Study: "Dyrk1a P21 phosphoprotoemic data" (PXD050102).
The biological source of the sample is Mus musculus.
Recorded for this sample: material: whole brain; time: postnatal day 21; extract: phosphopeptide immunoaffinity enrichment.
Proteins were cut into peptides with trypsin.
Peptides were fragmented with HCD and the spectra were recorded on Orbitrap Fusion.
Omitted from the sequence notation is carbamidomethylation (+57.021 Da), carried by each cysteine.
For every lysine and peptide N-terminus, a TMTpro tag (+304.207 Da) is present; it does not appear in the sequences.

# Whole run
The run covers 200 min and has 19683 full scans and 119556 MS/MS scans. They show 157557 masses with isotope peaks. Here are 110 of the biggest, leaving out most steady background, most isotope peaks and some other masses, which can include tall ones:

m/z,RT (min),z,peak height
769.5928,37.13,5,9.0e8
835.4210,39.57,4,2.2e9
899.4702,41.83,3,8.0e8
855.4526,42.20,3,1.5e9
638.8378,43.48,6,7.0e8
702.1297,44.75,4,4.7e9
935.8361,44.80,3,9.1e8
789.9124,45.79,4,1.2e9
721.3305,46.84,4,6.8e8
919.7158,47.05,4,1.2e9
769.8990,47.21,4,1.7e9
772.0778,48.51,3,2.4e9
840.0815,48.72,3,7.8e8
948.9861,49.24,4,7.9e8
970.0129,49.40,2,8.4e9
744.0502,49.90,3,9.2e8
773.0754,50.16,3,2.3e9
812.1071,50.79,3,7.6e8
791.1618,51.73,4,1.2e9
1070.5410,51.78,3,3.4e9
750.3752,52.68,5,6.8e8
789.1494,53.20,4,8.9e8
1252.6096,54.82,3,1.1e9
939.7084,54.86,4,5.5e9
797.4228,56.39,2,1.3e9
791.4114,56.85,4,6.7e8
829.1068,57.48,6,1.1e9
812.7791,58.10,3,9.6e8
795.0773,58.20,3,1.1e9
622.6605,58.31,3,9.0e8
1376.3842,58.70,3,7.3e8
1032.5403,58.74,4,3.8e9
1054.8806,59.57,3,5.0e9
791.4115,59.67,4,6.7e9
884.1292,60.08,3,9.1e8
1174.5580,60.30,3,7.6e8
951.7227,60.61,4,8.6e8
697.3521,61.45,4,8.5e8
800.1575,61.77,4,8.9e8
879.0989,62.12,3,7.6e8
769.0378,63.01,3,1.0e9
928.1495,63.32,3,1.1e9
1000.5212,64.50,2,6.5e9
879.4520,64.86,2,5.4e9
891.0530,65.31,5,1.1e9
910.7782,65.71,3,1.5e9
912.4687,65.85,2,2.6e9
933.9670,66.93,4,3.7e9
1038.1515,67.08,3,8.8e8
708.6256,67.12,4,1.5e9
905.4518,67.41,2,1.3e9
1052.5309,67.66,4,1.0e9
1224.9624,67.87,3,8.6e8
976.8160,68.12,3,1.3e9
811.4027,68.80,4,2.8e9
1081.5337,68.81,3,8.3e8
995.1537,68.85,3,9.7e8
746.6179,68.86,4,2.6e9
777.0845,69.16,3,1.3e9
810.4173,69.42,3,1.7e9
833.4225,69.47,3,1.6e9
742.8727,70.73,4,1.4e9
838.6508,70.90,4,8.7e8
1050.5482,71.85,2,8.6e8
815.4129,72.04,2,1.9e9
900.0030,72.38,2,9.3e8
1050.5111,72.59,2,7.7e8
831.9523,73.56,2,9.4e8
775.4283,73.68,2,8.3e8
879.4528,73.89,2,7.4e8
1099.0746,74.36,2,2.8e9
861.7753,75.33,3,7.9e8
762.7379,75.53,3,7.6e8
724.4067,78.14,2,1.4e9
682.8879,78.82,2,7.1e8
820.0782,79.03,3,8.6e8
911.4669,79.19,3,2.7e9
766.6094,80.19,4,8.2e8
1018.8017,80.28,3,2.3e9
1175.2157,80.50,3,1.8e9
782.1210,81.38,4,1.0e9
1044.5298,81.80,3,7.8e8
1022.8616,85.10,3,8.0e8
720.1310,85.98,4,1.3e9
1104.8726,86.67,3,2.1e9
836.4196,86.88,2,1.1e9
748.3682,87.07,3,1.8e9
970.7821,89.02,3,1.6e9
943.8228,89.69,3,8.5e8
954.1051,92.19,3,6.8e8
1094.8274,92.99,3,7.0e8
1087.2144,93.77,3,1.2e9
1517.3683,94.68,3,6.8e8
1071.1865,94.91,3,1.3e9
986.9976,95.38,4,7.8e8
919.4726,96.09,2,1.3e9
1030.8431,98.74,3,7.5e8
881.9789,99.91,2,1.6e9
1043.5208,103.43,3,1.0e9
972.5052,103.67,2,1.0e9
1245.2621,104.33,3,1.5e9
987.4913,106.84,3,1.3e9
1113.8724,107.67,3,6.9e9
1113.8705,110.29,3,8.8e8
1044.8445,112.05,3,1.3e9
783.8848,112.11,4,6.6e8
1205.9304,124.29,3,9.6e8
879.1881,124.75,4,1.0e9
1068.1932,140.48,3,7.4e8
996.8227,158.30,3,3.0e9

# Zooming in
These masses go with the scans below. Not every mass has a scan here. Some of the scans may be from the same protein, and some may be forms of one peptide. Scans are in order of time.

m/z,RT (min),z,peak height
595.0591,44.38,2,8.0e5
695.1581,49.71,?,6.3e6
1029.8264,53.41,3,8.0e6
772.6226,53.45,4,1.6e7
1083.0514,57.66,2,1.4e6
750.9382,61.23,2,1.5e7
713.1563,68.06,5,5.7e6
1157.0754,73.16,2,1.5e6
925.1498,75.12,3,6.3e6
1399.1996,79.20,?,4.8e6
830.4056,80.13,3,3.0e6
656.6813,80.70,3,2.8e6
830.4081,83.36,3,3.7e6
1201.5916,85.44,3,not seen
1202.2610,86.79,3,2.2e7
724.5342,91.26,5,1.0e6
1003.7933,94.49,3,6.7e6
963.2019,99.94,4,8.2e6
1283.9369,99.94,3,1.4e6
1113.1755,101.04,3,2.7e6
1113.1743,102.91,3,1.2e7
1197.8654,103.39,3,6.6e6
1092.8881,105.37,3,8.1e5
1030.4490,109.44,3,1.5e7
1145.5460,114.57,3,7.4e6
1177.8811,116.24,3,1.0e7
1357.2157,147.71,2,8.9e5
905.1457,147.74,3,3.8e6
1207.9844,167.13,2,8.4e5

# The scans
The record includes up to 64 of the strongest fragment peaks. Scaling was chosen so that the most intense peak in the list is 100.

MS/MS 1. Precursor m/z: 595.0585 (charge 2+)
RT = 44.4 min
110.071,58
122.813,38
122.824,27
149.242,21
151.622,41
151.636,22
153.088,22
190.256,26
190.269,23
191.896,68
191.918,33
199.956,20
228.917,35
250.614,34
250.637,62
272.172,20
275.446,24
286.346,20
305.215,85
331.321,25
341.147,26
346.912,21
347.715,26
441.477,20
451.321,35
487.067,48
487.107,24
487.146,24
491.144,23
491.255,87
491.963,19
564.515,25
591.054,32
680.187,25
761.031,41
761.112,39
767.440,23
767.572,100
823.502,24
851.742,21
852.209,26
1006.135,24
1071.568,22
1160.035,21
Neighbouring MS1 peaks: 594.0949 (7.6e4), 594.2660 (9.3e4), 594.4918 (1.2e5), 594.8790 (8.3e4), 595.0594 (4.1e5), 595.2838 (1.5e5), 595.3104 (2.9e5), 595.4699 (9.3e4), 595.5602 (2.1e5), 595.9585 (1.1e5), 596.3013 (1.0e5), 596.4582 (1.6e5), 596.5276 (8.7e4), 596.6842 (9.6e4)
Marked peaks: none made
Candidate: unassigned

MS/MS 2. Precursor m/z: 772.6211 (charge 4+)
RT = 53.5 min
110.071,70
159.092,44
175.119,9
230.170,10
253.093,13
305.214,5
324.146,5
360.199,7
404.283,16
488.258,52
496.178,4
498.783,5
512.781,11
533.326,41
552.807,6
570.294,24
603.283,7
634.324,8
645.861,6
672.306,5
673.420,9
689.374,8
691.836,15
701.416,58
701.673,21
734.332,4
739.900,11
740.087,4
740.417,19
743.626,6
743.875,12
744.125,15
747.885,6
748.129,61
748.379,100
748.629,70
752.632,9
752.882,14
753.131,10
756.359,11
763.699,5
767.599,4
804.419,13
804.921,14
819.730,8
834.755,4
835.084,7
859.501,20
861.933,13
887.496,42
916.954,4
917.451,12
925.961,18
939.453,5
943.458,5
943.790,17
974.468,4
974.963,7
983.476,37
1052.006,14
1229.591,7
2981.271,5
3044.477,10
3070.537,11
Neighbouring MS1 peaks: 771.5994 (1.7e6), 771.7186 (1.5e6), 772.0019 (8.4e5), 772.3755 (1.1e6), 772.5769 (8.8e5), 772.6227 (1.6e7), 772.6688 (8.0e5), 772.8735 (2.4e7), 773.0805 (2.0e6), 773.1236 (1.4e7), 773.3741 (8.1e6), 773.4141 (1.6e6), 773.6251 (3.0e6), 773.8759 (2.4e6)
Marked peaks:
y1	175.119
y4	360.199
y6	488.258
y7	603.283
y18^3	734.332
b1	404.283
b2	533.326
b4	701.416
b5	887.496
b6^2	512.781
b7^2	570.294
b8^2	634.324
b9^2	691.836
b10^2	756.359
b14^2	943.458
y8-H3PO4	672.306
y9-H3PO4^2	552.807
y11-H3PO4^2	645.861
y12-H3PO4^2	689.374
y13-H3PO4^2	739.900
y14-H3PO4^2	804.419
y15-H3PO4^2	861.933
y16-H3PO4^2	925.961
y17-H3PO4^2	983.476
y18-H3PO4^2	1052.006
a4	673.420
a5	859.501
precursor-H3PO4^4	748.129
internal HD	253.093
internal WH	324.146
internal HDQD	496.178
imm(H)	110.071
imm(W)	159.092
whole tag	305.214
precursor-H3PO4^4 M+1	748.379
precursor-H3PO4^4 M+2	748.629
y14-H3PO4^2 M+1	804.921
Candidate: VEPAWHDQDETSSVKS(+79.97)DGAGGAR
Posterior probability: 98%

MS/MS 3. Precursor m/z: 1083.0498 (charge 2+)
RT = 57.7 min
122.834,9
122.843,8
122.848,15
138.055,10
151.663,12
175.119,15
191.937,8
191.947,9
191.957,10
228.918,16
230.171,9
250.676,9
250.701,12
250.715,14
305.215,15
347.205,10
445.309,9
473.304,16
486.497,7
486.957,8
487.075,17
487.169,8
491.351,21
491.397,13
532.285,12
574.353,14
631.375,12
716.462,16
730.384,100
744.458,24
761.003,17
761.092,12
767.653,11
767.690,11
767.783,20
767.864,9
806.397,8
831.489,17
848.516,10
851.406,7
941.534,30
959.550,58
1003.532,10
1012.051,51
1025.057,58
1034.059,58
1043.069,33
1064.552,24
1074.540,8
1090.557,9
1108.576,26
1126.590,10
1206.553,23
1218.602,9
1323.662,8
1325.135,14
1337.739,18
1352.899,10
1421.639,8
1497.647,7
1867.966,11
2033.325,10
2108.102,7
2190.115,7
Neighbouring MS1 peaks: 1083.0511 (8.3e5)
Marked peaks:
y1	175.119
y3	347.205
y5	532.285
y7	730.384
y11	1206.553
y13	1421.639
y14^2	767.864
b2	473.304
b3	574.353
b4	631.375
b5	744.458
b6	831.489
b7	959.550
y11-H3PO4	1108.576
y13-H3PO4	1323.662
b7-H2O	941.534
b11-H3PO4	1337.739
a2	445.309
a5	716.462
precursor-H3PO4^2	1034.059
precursor-NH3^2	1074.540
whole tag	305.215
Candidate: PATGISQPPTT(+79.97)PTGQATR
Posterior probability: 90%
Not ruled out: PATGISQPPT(+79.97)TPTGQATR (10%)
Positional isomers that this scan does not fully resolve.

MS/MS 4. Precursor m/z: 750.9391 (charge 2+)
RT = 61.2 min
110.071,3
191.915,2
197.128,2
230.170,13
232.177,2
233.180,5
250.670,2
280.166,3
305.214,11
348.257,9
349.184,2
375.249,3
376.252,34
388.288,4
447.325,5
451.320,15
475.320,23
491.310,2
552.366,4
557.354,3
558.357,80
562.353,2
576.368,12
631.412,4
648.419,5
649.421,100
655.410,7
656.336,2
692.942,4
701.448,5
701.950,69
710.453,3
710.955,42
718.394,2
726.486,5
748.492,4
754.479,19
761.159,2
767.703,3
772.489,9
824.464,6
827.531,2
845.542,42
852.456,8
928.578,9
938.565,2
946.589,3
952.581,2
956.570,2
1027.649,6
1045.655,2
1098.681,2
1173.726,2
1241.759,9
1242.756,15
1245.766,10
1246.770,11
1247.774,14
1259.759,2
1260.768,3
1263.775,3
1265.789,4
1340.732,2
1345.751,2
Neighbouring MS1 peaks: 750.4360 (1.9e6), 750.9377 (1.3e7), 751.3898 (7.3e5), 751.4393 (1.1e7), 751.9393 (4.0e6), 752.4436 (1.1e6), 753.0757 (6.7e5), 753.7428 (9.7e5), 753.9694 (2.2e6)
Marked peaks:
y1	451.320
y2	552.366
y3	649.421
y4	748.492
y5	845.542
b1	376.252
b2	475.320
b3	656.336
b5	852.456
y3-H2O	631.412
y5-H2O	827.531
y6-H3PO4	928.578
y7-H3PO4	1027.649
b3-H3PO4	558.357
b4-H3PO4	655.410
b5-H3PO4	754.479
b7-H3PO4	952.581
a1	348.257
a2	447.325
a5	824.464
precursor-H3PO4^2	701.950
internal PV	197.128
whole tag	305.214
Candidate: AVT(+79.97)PVPTK
Posterior probability: 99%

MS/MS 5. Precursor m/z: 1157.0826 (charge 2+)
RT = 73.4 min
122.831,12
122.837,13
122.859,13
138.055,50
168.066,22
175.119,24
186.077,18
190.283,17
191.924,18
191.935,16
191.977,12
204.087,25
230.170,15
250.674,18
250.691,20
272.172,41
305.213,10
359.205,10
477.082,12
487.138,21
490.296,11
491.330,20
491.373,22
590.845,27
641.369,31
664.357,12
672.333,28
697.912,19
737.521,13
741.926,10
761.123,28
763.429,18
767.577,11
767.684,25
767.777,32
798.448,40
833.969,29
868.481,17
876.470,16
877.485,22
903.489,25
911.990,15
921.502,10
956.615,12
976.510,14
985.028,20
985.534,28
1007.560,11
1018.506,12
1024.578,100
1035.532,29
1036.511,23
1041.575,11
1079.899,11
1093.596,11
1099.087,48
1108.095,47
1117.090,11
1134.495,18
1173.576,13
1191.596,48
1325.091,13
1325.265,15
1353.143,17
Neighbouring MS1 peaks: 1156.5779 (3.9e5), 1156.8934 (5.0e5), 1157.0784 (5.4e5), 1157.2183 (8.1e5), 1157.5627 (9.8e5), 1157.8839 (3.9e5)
Marked peaks:
y1	175.119
y10	1024.578
y11	1191.596
b4	664.357
b5	763.429
b8	1035.532
y10-NH3	1007.560
y11-H3PO4	1093.596
y11-H2O	1173.576
b8-NH3	1018.506
precursor-H3PO4^2	1108.095
whole tag	305.213
Candidate: GSSQVGSQSS(+79.97)PPSPSTGLLR
Posterior probability: 55%
Not ruled out: GSSQVGSQS(+79.97)SPPSPSTGLLR (30%); GSSQVGS(+79.97)QSSPPSPSTGLLR (5%)
Positional isomers that this scan does not fully resolve.

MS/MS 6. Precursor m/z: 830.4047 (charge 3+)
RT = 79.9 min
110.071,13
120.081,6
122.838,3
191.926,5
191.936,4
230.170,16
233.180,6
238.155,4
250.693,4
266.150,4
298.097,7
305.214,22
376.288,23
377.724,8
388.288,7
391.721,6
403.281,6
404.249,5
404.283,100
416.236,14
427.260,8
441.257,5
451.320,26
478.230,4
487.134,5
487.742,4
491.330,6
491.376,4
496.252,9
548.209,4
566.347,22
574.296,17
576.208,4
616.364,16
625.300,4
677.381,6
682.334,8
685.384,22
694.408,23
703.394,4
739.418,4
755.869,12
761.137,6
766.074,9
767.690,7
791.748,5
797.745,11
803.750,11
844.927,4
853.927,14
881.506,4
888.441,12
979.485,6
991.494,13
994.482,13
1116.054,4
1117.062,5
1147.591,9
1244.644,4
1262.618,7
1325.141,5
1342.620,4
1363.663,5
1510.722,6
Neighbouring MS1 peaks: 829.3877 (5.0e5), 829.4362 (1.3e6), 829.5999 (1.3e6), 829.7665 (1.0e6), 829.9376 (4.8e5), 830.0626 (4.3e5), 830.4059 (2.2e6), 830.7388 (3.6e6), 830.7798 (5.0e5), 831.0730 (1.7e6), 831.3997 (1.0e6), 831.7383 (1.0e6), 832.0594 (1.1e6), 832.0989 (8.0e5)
Marked peaks:
y1	451.320
y2	566.347
y3	694.408
y4^2	416.236
y5	991.494
y5^2	496.252
y7	1147.591
y7^2	574.296
y8	1262.618
y9	1363.663
y9^2	682.334
y10	1510.722
y10^2	755.869
y12^2	853.927
b1	404.283
b3	616.364
b6	979.485
b9	1342.620
y3-NH3	677.381
y5-NH3^2	487.742
y12-H2O^2	844.927
y13-H3PO4^2	888.441
y15-H3PO4^2	994.482
b4-H3PO4	685.384
b6-H3PO4	881.506
b9-H3PO4	1244.644
a1	376.288
precursor-H3PO4^3	797.745
internal CH	298.097
internal PDS(+79.97)PV	576.208
imm(H)	110.071
imm(F)	120.081
whole tag	305.214
Candidate: VPDS(+79.97)PVFTN(+0.98)GVCHQDK
Posterior probability: 90%

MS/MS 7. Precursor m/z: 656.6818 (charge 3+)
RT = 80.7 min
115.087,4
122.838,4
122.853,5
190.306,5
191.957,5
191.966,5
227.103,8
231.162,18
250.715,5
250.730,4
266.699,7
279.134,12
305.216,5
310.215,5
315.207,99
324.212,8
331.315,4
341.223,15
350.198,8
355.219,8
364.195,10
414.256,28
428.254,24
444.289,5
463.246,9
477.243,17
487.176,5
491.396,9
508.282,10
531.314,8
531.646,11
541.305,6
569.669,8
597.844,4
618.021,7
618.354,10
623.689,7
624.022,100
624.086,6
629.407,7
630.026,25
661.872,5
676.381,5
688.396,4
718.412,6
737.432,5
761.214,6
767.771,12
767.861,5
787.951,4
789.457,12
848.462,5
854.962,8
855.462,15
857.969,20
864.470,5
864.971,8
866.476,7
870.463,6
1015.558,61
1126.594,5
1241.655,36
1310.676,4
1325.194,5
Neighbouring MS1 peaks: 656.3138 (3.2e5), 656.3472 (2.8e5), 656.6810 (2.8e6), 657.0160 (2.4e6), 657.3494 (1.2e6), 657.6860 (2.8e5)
Marked peaks:
y2	279.134
y5	676.381
y6	789.457
y8	1015.558
y8^2	508.282
y10	1241.655
b1^2	231.162
b3^2	364.195
b5^2	477.243
y9-H2O	1126.594
y11-H3PO4	1310.676
b3-H3PO4	629.407
b3-H3PO4^2	315.207
b5-H3PO4^2	428.254
b7-H3PO4^2	541.305
b8-H3PO4^2	597.844
b9-H3PO4^2	661.872
b10-H3PO4^2	718.412
precursor-H3PO4^3	624.022
internal PE	227.103
internal PELQLR	737.432
whole tag	305.216
Candidate: RVS(+79.97)PEPELQLRPY
Posterior probability: 99%

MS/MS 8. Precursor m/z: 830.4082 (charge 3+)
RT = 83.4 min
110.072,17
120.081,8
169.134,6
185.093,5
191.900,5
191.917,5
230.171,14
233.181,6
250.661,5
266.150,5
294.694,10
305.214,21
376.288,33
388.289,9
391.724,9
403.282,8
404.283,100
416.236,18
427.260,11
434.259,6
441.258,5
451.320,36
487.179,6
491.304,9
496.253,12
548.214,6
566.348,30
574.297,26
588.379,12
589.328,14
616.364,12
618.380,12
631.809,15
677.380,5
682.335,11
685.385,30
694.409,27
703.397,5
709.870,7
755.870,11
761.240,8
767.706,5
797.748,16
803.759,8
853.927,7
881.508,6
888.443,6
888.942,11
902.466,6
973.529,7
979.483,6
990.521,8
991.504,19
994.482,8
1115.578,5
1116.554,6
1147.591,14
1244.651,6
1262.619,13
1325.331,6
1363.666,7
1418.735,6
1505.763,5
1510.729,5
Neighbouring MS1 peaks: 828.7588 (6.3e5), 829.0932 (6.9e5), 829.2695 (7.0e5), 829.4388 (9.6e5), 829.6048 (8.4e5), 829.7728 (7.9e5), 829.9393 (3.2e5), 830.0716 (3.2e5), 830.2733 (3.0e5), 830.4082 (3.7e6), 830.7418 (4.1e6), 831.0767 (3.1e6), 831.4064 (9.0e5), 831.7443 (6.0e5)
The same precursor as scan 6, but 3 min later. Shared peaks include that scan's y7, y7^2, y8, y9, y9^2, y10, y10^2 and y12^2.
Marked peaks:
y1	451.320
y2	566.348
y3	694.409
y4^2	416.236
y5	991.504
y5^2	496.253
y7	1147.591
y7^2	574.297
y8	1262.619
y8^2	631.809
y9	1363.666
y9^2	682.335
y10	1510.729
y10^2	755.870
y12^2	853.927
b1	404.283
b3	616.364
b6	979.483
y3-NH3	677.380
y13-H3PO4^2	888.443
y15-H3PO4^2	994.482
b4-H3PO4	685.385
b6-H3PO4	881.508
b9-H3PO4	1244.651
a1	376.288
precursor-H3PO4^3	797.748
imm(H)	110.072
imm(F)	120.081
whole tag	305.214
y13-H3PO4^2 M+1	888.942
Candidate: VPDS(+79.97)PVFTN(+0.98)GVCHQDK
Posterior probability: 90%

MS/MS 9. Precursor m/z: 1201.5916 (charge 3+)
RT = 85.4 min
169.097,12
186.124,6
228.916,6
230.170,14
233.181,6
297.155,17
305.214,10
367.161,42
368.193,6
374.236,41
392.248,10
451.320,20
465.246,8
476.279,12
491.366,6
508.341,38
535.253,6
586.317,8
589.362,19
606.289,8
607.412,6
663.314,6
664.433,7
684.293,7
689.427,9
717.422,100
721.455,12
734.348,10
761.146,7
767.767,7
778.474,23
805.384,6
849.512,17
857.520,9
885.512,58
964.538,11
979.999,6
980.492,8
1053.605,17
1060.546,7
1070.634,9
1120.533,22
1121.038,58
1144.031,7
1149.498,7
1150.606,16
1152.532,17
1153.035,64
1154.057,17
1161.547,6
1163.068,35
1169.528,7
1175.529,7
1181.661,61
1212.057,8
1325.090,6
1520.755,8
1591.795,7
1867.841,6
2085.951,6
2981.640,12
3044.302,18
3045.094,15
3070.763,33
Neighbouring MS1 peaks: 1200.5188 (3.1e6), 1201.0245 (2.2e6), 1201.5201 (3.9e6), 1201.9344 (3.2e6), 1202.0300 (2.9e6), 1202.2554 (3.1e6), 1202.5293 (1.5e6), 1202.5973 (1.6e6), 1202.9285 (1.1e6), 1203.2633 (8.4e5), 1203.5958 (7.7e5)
Marked peaks:
y1	451.320
y2	508.341
y3	607.412
y4	664.433
y5	721.455
y6	778.474
y7	849.512
y8	964.538
y10	1150.606
b2	476.279
b3	589.362
b4	717.422
b6	885.512
b8	1053.605
b9	1181.661
a4	689.427
a6	857.520
internal QPA	297.155
internal PPGD	367.161
internal APAQ	368.193
internal PAPAQ	465.246
internal PPGDPA	535.253
whole tag	305.214
Candidate: GNLQPAPAQPPGDPAAQASVS(+79.97)NGEDAGGGVGK
Posterior probability: 45%
Not ruled out: GNLQPAPAQPPGDPAAQAS(+79.97)VSNGEDAGGGVGK (45%)
Positional isomers that this scan does not fully resolve.

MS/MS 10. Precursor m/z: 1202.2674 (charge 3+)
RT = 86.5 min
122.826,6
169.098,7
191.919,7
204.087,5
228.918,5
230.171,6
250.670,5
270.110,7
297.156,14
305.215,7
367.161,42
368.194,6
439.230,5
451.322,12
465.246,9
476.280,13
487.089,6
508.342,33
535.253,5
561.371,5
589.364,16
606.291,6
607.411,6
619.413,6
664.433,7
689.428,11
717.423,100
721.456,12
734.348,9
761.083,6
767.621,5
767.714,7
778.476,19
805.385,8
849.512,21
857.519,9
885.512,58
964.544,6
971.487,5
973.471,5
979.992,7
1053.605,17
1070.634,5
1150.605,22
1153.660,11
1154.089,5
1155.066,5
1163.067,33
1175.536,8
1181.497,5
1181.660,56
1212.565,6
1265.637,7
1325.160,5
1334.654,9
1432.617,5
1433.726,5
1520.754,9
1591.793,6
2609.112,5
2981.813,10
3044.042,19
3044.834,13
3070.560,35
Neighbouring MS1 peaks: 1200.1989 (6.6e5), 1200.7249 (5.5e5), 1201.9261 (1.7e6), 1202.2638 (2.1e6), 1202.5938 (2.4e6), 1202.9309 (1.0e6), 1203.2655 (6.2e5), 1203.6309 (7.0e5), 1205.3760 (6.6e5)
Marked peaks:
y1	451.322
y2	508.342
y3	607.411
y4	664.433
y5	721.456
y6	778.476
y7	849.512
y8	964.544
y10	1150.605
y11	1265.637
b2	476.280
b3	589.364
b4	717.423
b6	885.512
b8	1053.605
b9	1181.660
y12-H2O	1334.654
y13-H2O	1433.726
y14-H3PO4	1520.754
y15-H3PO4	1591.793
y19-H3PO4^2	979.992
y23-H3PO4^2	1163.067
a3	561.371
a4	689.428
a6	857.519
a9	1153.660
internal PA	169.098
internal PGD	270.110
internal QPA	297.156
internal PPGD	367.161
internal APAQ	368.194
internal PAAQA	439.230
internal PAPAQ	465.246
internal PPGDPA	535.253
whole tag	305.215
Candidate: GNLQPAPAQPPGDPAAQAS(+79.97)VSN(+0.98)GEDAGGGVGK via the M+1 peak
Posterior probability: 90%

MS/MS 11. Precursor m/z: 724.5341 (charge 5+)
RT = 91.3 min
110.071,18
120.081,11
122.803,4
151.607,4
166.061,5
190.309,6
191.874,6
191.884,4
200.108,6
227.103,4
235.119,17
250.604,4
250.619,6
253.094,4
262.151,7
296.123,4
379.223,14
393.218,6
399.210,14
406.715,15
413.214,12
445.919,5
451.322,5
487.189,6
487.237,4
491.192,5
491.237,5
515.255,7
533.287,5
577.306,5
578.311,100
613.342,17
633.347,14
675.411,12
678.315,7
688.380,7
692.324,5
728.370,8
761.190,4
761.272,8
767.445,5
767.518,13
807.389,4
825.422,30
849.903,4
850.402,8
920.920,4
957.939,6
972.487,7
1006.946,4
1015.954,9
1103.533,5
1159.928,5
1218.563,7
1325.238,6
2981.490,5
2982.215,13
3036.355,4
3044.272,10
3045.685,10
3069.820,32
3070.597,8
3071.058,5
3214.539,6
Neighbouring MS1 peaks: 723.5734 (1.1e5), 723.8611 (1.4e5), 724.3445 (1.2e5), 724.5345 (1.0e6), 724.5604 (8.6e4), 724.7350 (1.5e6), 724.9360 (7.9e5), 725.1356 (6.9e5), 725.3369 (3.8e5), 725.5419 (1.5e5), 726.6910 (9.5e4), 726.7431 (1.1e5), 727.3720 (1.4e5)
Marked peaks:
y2	262.151
y3	399.210
y3^2	200.108
y5	613.342
y6	728.370
y7	825.422
y7^2	413.214
y8	972.487
y9	1103.533
y10	1218.563
y11^2	678.315
y14^2	849.903
y16^2	957.939
b3	578.311
b5^2	406.715
y17-NH3^2	1006.946
b8-H3PO4^2	533.287
b10-H3PO4^2	633.347
internal PE	227.103
internal PH	235.119
internal HD	253.094
imm(H)	110.071
imm(F)	120.081
y14^2 M+1	850.402
Candidate: ASDPHLGT(+79.97)LSPEDSELETHDMFPDTIHSR
Posterior probability: 65%
Not ruled out: ASDPHLGTLS(+79.97)PEDSELETHDMFPDTIHSR (35%)
Positional isomers that this scan does not fully resolve.

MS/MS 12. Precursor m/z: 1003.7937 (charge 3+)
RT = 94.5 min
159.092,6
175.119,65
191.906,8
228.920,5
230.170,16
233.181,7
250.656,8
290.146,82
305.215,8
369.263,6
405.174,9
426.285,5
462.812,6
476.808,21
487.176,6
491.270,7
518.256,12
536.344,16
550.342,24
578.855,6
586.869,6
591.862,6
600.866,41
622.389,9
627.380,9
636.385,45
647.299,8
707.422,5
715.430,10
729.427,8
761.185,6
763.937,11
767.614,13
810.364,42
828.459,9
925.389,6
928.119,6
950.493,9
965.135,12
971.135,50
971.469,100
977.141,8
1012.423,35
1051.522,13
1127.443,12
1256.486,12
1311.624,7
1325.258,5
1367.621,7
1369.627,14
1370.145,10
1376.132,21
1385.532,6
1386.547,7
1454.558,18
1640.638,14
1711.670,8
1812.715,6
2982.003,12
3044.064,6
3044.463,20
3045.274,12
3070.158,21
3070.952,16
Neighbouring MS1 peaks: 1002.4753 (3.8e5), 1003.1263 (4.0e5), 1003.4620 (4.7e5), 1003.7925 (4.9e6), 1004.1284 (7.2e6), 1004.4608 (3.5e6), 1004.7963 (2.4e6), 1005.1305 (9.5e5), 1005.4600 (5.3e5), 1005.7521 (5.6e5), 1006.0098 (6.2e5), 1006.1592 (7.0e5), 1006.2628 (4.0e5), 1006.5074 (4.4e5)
Marked peaks:
y1	175.119
y2	290.146
y3	405.174
y4	518.256
y5	647.299
y6	810.364
y7	925.389
y8	1012.423
y9	1127.443
y10	1256.486
y11	1385.532
b1^2	369.263
b2^2	426.285
b3^2	476.808
b4^2	550.342
b5^2	600.866
b6^2	636.385
b7^2	729.427
y12-H3PO4	1454.558
y13-H3PO4	1640.638
y14-H3PO4	1711.670
y15-H3PO4	1812.715
b5-H2O^2	591.862
b6-H2O^2	627.380
b8-H3PO4^2	763.937
b9-H3PO4^2	828.459
b11-H3PO4^2	950.493
b13-H3PO4^2	1051.522
b17-H3PO4^2	1311.624
precursor-H3PO4^3	971.135
imm(W)	159.092
whole tag	305.215
precursor-H3PO4^3 M+1	971.469
y11 M+1	1386.547
Candidate: KNTFTAWS(+79.97)EEDSDYEIDDR
Posterior probability: 99%

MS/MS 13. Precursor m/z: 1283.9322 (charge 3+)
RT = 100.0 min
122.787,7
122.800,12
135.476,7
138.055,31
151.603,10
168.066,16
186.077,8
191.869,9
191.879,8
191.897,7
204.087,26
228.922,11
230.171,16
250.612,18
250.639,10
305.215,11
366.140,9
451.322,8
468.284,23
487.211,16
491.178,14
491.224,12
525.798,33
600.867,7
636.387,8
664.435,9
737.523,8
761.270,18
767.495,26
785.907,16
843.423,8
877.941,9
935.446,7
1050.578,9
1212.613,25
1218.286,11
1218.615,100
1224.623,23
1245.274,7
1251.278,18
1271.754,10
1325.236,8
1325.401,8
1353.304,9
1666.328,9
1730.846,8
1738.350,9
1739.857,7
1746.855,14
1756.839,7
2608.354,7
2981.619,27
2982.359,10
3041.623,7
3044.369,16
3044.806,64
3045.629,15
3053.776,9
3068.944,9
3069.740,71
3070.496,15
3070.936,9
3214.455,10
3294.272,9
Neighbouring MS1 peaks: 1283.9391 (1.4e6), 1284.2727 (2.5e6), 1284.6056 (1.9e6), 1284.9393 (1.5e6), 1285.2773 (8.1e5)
Marked peaks:
y1	451.322
y3	664.435
y5^2	468.284
y6	1050.578
y6^2	525.798
y10^2	785.907
y11^2	843.423
b1	737.523
b5^2	600.867
b6	1271.754
b6^2	636.387
y12-H3PO4^2	877.941
y13-H3PO4^2	935.446
precursor-H3PO4^3	1251.278
whole tag	305.215
Candidate: KNTFTAWS(+79.97)EEDS(+79.97)DYEIDDRDVNK
Posterior probability: 99%

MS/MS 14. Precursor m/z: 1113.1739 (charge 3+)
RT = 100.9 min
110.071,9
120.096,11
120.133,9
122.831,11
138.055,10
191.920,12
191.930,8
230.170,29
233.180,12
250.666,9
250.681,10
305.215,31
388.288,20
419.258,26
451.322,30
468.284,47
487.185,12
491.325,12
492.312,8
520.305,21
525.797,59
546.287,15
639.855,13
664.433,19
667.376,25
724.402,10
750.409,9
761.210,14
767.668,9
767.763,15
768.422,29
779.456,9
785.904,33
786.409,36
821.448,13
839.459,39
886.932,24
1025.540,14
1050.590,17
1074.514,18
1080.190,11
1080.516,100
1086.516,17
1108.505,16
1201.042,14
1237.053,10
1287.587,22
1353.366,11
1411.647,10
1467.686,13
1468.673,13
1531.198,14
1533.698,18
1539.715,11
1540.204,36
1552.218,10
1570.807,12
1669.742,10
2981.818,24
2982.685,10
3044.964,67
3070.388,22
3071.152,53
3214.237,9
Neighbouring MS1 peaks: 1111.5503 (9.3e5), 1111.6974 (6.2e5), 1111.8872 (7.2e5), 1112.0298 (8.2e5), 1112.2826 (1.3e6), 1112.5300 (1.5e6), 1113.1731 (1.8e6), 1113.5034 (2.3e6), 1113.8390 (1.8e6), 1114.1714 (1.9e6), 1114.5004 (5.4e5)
Relative to scan 13, this peptide measures about 512.27 Da lighter. Shared peaks include scan 13's y1, y3, y5^2, y6, y6^2 and y10^2.
Marked peaks:
y1	451.322
y3	664.433
y4	779.456
y5^2	468.284
y6	1050.590
y6^2	525.797
y8^2	639.855
y10	1570.807
y10^2	785.904
y12^2	886.932
b1	419.258
b2	520.305
b3	667.376
b4	768.422
b5	839.459
b6	1025.540
y17-H3PO4^2	1201.042
b4-H2O	750.409
b5-H2O	821.448
b10-H3PO4	1467.686
b12-H3PO4	1669.742
a2	492.312
precursor-H3PO4^3	1080.516
whole tag	305.215
y10^2 M+1	786.409
Candidate: NTFTAWS(+79.97)EEDSDYEIDDRDVNK
Posterior probability: 98%

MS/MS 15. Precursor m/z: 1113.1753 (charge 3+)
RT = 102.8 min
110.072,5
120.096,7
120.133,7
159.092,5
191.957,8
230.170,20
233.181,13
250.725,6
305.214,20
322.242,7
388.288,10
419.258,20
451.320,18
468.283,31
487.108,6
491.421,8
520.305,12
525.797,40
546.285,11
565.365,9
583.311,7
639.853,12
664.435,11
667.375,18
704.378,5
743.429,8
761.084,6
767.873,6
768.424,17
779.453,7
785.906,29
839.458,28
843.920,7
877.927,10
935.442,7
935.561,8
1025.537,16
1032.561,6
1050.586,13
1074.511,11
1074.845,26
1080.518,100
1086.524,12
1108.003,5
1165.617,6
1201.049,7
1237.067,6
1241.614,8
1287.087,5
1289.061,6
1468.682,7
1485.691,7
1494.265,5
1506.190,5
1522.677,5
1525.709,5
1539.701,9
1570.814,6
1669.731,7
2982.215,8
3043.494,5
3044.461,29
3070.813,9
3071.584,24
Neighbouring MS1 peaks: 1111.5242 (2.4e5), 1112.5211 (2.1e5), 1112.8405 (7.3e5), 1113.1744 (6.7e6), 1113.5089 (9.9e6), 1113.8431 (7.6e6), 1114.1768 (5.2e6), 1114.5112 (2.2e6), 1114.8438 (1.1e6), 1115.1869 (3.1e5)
The same precursor as scan 14, but 2 min later. A modification may sit on another residue here, which would move the fragments between the two sites. Shared peaks include scan 14's y3, y4, y5^2, y6, y6^2, y8^2, y10 and y10^2.
Marked peaks:
y1	451.320
y2	565.365
y3	664.435
y4	779.453
y5	935.561
y5^2	468.283
y6	1050.586
y6^2	525.797
y7	1165.617
y7^2	583.311
y8^2	639.853
y9^2	704.378
y10	1570.814
y10^2	785.906
b1	419.258
b2	520.305
b3	667.375
b4	768.424
b5	839.458
b6	1025.537
b8	1241.614
b10	1485.691
y12-H3PO4^2	877.927
y13-H3PO4^2	935.442
y16-H3PO4^2	1108.003
y17-H3PO4^2	1201.049
y19-H3PO4^2	1287.087
b12-H3PO4	1669.731
precursor-H3PO4^3	1080.518
imm(W)	159.092
whole tag	305.214
Candidate: NTFTAWSEEDS(+79.97)DYEIDDRDVNK
Posterior probability: 99%

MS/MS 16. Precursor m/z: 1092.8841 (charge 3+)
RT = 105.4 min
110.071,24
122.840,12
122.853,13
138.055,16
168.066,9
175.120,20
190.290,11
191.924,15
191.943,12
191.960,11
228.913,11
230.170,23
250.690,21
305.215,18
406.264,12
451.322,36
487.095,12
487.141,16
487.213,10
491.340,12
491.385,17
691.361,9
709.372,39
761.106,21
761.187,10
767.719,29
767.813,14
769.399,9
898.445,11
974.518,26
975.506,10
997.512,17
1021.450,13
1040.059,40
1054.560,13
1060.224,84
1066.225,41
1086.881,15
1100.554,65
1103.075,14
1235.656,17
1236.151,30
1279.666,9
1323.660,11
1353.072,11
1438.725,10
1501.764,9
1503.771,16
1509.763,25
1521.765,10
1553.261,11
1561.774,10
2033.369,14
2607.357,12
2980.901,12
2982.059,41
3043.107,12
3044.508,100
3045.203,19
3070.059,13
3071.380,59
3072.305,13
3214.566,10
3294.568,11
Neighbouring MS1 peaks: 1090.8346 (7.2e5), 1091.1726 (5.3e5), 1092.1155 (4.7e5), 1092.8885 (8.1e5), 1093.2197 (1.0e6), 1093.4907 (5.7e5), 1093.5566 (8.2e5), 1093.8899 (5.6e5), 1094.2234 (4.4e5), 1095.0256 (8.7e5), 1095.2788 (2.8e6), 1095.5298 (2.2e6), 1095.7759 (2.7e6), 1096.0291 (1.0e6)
Marked peaks:
y1	175.120
y10	1100.554
b1	406.264
b4	709.372
b7	974.518
y20-H3PO4^2	1054.560
y21-H3PO4^2	1103.075
y24-H3PO4^2	1235.656
b4-H2O	691.361
b18-H3PO4^2	1040.059
precursor-H3PO4^3	1060.224
precursor-H2O^3	1086.881
whole tag	305.215
y24-H3PO4^2 M+1	1236.151
Candidate: TESSPPAPPISLGSDRLS(+79.97)PAAMNEQALR
Posterior probability: 55%

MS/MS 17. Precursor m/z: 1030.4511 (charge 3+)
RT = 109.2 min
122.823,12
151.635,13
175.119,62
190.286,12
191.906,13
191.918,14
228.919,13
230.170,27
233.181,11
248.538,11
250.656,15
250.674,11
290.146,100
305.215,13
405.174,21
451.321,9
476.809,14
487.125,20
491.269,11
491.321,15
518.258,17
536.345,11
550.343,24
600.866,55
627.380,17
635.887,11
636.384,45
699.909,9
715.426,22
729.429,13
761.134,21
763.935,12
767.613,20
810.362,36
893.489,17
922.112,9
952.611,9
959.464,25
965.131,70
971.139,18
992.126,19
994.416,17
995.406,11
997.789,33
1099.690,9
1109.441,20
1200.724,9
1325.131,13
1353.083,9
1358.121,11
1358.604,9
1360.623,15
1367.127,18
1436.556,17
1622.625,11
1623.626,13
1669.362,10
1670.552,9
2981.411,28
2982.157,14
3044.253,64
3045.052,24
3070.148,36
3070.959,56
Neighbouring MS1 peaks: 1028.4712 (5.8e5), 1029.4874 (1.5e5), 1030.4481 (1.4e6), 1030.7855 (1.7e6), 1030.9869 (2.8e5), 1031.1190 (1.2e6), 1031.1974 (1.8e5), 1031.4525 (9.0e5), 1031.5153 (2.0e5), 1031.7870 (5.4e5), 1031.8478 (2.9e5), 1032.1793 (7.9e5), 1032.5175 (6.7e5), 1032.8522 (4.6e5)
Against scan 12, this peptide measures about 79.97 Da heavier. The peaks in common include that scan's b5^2, b6^2, b7^2, y1, y2, y3, y4 and y6.
Marked peaks:
y1	175.119
y2	290.146
y3	405.174
y4	518.258
y6	810.362
b3	952.611
b3^2	476.809
b4^2	550.343
b5	1200.724
b5^2	600.866
b6^2	636.384
b7^2	729.429
y8-H3PO4	994.416
y9-H3PO4	1109.441
b6-H2O^2	627.380
b8-H3PO4^2	763.935
precursor-H3PO4^3	997.789
whole tag	305.215
Candidate: KNTFTAWS(+79.97)EEDS(+79.97)DYEIDDR
Posterior probability: 99%

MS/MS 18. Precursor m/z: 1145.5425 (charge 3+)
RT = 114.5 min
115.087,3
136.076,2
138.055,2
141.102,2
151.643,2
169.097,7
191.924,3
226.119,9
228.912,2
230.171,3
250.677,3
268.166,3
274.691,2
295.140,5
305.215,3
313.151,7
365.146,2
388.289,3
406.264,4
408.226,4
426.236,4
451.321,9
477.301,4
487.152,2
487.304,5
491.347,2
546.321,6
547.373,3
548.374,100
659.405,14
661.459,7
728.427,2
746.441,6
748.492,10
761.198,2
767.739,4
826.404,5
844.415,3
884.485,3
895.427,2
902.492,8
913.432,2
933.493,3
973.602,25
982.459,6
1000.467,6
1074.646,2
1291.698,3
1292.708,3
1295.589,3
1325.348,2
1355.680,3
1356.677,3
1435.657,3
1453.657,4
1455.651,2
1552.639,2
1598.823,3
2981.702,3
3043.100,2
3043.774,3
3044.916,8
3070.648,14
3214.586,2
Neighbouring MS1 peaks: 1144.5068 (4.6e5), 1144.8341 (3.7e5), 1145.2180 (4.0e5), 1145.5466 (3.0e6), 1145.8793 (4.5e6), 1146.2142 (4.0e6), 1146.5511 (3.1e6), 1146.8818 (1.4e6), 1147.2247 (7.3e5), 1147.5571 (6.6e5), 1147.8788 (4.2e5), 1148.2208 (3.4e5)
Marked peaks:
y1	451.321
y2	548.374
y2^2	274.691
y3	661.459
y4	748.492
y6	973.602
y6^2	487.304
y7	1074.646
y9	1291.698
y12	1598.823
y15^2	933.493
b1	406.264
b2	477.301
b5	844.415
b3-H3PO4	546.321
b4-H3PO4	659.405
b5-H3PO4	746.441
b5-H2O	826.404
b6-H2O	913.432
b7-H3PO4	1000.467
internal PA-CO	141.102
internal PA	169.097
internal PQ	226.119
internal PAV	268.166
internal PQS-H2O	295.140
internal PQS	313.151
internal GSYG	365.146
internal PQSL	426.236
imm(Y)	136.076
whole tag	305.215
y9 M+1	1292.708
Candidate: TAS(+79.97)ISSS(+79.97)PSEGTPAVGSYGCTPQSLPK
Posterior probability: 55%
Not ruled out: TAS(+79.97)ISS(+79.97)SPSEGTPAVGSYGCTPQSLPK (30%); TAS(+79.97)ISSSPSEGT(+79.97)PAVGSYGCTPQSLPK (10%)
Positional isomers that this scan does not fully resolve.

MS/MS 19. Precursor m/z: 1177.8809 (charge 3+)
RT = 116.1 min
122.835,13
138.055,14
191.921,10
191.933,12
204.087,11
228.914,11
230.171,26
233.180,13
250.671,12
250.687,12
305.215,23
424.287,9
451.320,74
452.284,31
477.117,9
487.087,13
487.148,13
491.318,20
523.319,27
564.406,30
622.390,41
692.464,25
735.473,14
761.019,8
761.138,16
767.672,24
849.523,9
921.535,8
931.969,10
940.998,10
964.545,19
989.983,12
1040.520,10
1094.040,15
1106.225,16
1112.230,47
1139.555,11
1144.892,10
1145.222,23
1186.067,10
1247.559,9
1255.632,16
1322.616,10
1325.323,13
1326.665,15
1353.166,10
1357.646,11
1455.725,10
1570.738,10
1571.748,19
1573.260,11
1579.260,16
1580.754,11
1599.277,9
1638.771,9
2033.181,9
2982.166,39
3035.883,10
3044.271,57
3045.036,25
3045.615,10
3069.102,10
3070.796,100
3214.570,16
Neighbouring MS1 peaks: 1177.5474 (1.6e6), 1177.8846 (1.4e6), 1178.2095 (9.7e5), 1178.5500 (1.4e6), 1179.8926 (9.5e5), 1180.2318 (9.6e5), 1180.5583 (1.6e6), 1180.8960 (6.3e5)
Marked peaks:
y1	451.320
y2	564.406
y3	692.464
y5	921.535
y8	1255.632
y9	1326.665
y11	1570.738
b1	452.284
b2	523.319
b3	622.390
b4	735.473
b5	849.523
b6	964.545
y14-H3PO4^2	1094.040
b11-H3PO4^2	931.969
a1	424.287
precursor-H3PO4^3	1144.892
whole tag	305.215
precursor-H3PO4^3 M+1	1145.222
y11 M+1	1571.748
Candidate: FAVLNDS(+79.97)DKS(+79.97)DDEASSCNDQLK via the M+1 peak
Posterior probability: 99%

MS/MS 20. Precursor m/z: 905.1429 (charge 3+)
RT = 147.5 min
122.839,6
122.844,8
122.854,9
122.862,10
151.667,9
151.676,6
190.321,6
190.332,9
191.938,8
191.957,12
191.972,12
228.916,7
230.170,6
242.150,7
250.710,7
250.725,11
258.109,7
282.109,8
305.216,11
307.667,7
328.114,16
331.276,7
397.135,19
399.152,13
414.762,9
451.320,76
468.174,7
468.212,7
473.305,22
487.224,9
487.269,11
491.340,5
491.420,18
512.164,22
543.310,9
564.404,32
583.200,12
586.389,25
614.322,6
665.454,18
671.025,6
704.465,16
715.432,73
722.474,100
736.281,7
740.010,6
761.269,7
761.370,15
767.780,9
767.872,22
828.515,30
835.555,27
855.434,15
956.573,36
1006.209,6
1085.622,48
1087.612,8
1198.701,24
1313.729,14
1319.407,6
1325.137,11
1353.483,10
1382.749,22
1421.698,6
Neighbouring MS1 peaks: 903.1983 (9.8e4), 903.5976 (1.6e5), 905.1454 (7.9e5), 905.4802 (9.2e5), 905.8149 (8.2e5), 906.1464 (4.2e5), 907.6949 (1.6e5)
Marked peaks:
y1	451.320
y2	564.404
y3	665.454
y4	722.474
y5	835.555
b2	473.305
b3	586.389
b4	715.432
b5	828.515
b6	956.573
b7	1085.622
b8	1198.701
b9	1313.729
y4-H2O	704.465
b10-H3PO4	1382.749
internal LQ	242.150
internal QE	258.109
internal PDD	328.114
internal PDDA	399.152
whole tag	305.216
Candidate: PALELQELDS(+79.97)PDDAIGTIK
Posterior probability: 99%

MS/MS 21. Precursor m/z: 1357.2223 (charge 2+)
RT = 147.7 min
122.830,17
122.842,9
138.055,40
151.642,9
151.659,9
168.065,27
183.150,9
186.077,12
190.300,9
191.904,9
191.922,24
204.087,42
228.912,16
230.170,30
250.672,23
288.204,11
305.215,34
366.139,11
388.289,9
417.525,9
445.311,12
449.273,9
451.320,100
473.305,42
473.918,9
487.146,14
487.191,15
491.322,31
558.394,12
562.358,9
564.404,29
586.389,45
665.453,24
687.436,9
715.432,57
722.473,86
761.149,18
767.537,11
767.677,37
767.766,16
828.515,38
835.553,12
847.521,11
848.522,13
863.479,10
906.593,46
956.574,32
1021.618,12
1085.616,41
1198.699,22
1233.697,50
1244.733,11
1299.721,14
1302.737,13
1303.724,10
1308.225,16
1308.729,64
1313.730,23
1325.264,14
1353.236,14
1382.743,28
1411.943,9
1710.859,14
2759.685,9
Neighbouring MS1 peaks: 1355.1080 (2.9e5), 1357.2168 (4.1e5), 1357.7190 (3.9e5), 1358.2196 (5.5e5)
Same neutral mass as scan 20, at another charge and at about the same time. Shared peaks include that scan's b7, b8, b9, y1, y2, y3, y4 and y5.
Marked peaks:
y1	451.320
y2	564.404
y3	665.453
y4	722.473
y5	835.553
y6	906.593
y7	1021.618
y9	1233.697
b2	473.305
b3	586.389
b4	715.432
b5	828.515
b6	956.574
b7	1085.616
b8	1198.699
b9	1313.730
b10-H3PO4	1382.743
a2	445.311
a3	558.394
a4	687.436
precursor-H3PO4^2	1308.225
whole tag	305.215
Candidate: PALELQELDS(+79.97)PDDAIGTIK
Posterior probability: 99%

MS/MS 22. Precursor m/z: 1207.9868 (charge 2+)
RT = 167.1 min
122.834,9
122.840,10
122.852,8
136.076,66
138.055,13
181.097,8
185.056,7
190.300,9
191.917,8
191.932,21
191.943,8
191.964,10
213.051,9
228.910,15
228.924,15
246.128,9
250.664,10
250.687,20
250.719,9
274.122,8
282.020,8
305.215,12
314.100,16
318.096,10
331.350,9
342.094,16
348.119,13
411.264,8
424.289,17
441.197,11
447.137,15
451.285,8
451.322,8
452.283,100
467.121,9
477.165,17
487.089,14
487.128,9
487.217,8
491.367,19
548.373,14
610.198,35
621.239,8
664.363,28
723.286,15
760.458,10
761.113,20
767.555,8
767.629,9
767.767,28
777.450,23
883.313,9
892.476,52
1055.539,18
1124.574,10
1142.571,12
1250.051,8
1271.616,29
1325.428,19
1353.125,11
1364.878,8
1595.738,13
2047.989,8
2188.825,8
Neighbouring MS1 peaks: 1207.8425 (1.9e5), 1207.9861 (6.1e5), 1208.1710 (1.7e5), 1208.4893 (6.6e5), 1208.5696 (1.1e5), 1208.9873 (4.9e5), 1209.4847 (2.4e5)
Marked peaks:
b1	452.283
b3	664.363
b4	777.450
b5	892.476
b6	1055.539
b7	1142.571
b8	1271.616
y4-H3PO4	447.137
y5-H3PO4	610.198
y6-H3PO4	723.286
y7-H3PO4	883.313
a1	424.289
internal CL-CO	246.128
internal CL	274.122
internal PDLD	441.197
imm(Y)	136.076
whole tag	305.215
Candidate: FPDLDYSEYCLYS(+79.97)DED
Posterior probability: 99%

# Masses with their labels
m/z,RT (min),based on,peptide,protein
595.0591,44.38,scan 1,unassigned,-
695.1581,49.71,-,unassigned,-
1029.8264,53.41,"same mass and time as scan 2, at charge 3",VEPAWHDQDETSSVKS(+79.97)DGAGGAR,Larp1
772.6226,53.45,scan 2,VEPAWHDQDETSSVKS(+79.97)DGAGGAR,Larp1
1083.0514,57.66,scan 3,PATGISQPPTT(+79.97)PTGQATR (site uncertain),Larp1
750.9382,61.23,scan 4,AVT(+79.97)PVPTK,Larp1
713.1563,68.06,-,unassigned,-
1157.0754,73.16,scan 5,GSSQVGSQSS(+79.97)PPSPSTGLLR (site uncertain),Usp43
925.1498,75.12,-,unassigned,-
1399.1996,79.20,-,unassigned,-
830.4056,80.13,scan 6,VPDS(+79.97)PVFTN(+0.98)GVCHQDK,Usp43
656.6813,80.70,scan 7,RVS(+79.97)PEPELQLRPY,Ifih1
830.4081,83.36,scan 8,VPDS(+79.97)PVFTN(+0.98)GVCHQDK,Usp43
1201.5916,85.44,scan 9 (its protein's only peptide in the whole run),GNLQPAPAQPPGDPAAQASVS(+79.97)NGEDAGGGVGK (site uncertain),Ubfd1 (rests on one peptide)
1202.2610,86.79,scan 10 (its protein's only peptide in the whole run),GNLQPAPAQPPGDPAAQAS(+79.97)VSN(+0.98)GEDAGGGVGK via the M+1 peak,Ubfd1 (rests on one peptide)
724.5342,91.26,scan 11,ASDPHLGT(+79.97)LSPEDSELETHDMFPDTIHSR (site uncertain),Map4k2
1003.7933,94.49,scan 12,KNTFTAWS(+79.97)EEDSDYEIDDR,Larp1
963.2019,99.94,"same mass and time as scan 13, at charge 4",KNTFTAWS(+79.97)EEDS(+79.97)DYEIDDRDVNK,Larp1
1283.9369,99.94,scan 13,KNTFTAWS(+79.97)EEDS(+79.97)DYEIDDRDVNK,Larp1
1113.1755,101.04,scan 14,NTFTAWS(+79.97)EEDSDYEIDDRDVNK,Larp1
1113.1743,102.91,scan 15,NTFTAWSEEDS(+79.97)DYEIDDRDVNK,Larp1
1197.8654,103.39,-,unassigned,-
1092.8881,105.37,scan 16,TESSPPAPPISLGSDRLS(+79.97)PAAMNEQALR (uncertain),"Usp43, if the peptide is right"
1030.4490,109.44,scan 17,KNTFTAWS(+79.97)EEDS(+79.97)DYEIDDR,Larp1
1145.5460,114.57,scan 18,TAS(+79.97)ISSS(+79.97)PSEGTPAVGSYGCTPQSLPK (site uncertain),Larp1
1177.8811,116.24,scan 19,FAVLNDS(+79.97)DKS(+79.97)DDEASSCNDQLK via the M+1 peak,Ifih1
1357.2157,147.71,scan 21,PALELQELDS(+79.97)PDDAIGTIK,Map4k2
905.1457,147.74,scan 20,PALELQELDS(+79.97)PDDAIGTIK,Map4k2
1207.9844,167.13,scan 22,FPDLDYSEYCLYS(+79.97)DED,Ifih1

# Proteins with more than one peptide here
- Scans 2, 3, 4, 12, 13, 14, 15, 17 and 18: 7 peptides of La-related protein 1 (Larp1, Q6ZQ58). These scans cover residues 287-309, 501-508, 597-619, 822-848 and 1038-1055 of its 1072 residues.
- Scans 5, 6 and 8: 2 peptides of Ubiquitin carboxyl-terminal hydrolase 43 (Usp43, Q8BUM9). These scans cover residues 763-778 and 958-977 of its 1132 residues. Scan 16 may belong here too.
- Scans 7, 19 and 22: 3 peptides of Interferon-induced helicase C domain-containing protein 1 (Ifih1, Q8R5F7). These scans cover residues 300-312, 639-660 and 1010-1025 of its 1025 residues.
- Scans 11, 20 and 21: 2 peptides of Mitogen-activated protein kinase kinase kinase kinase 2 (Map4k2, Q61161). These scans cover residues 289-317 and 385-403 of its 821 residues.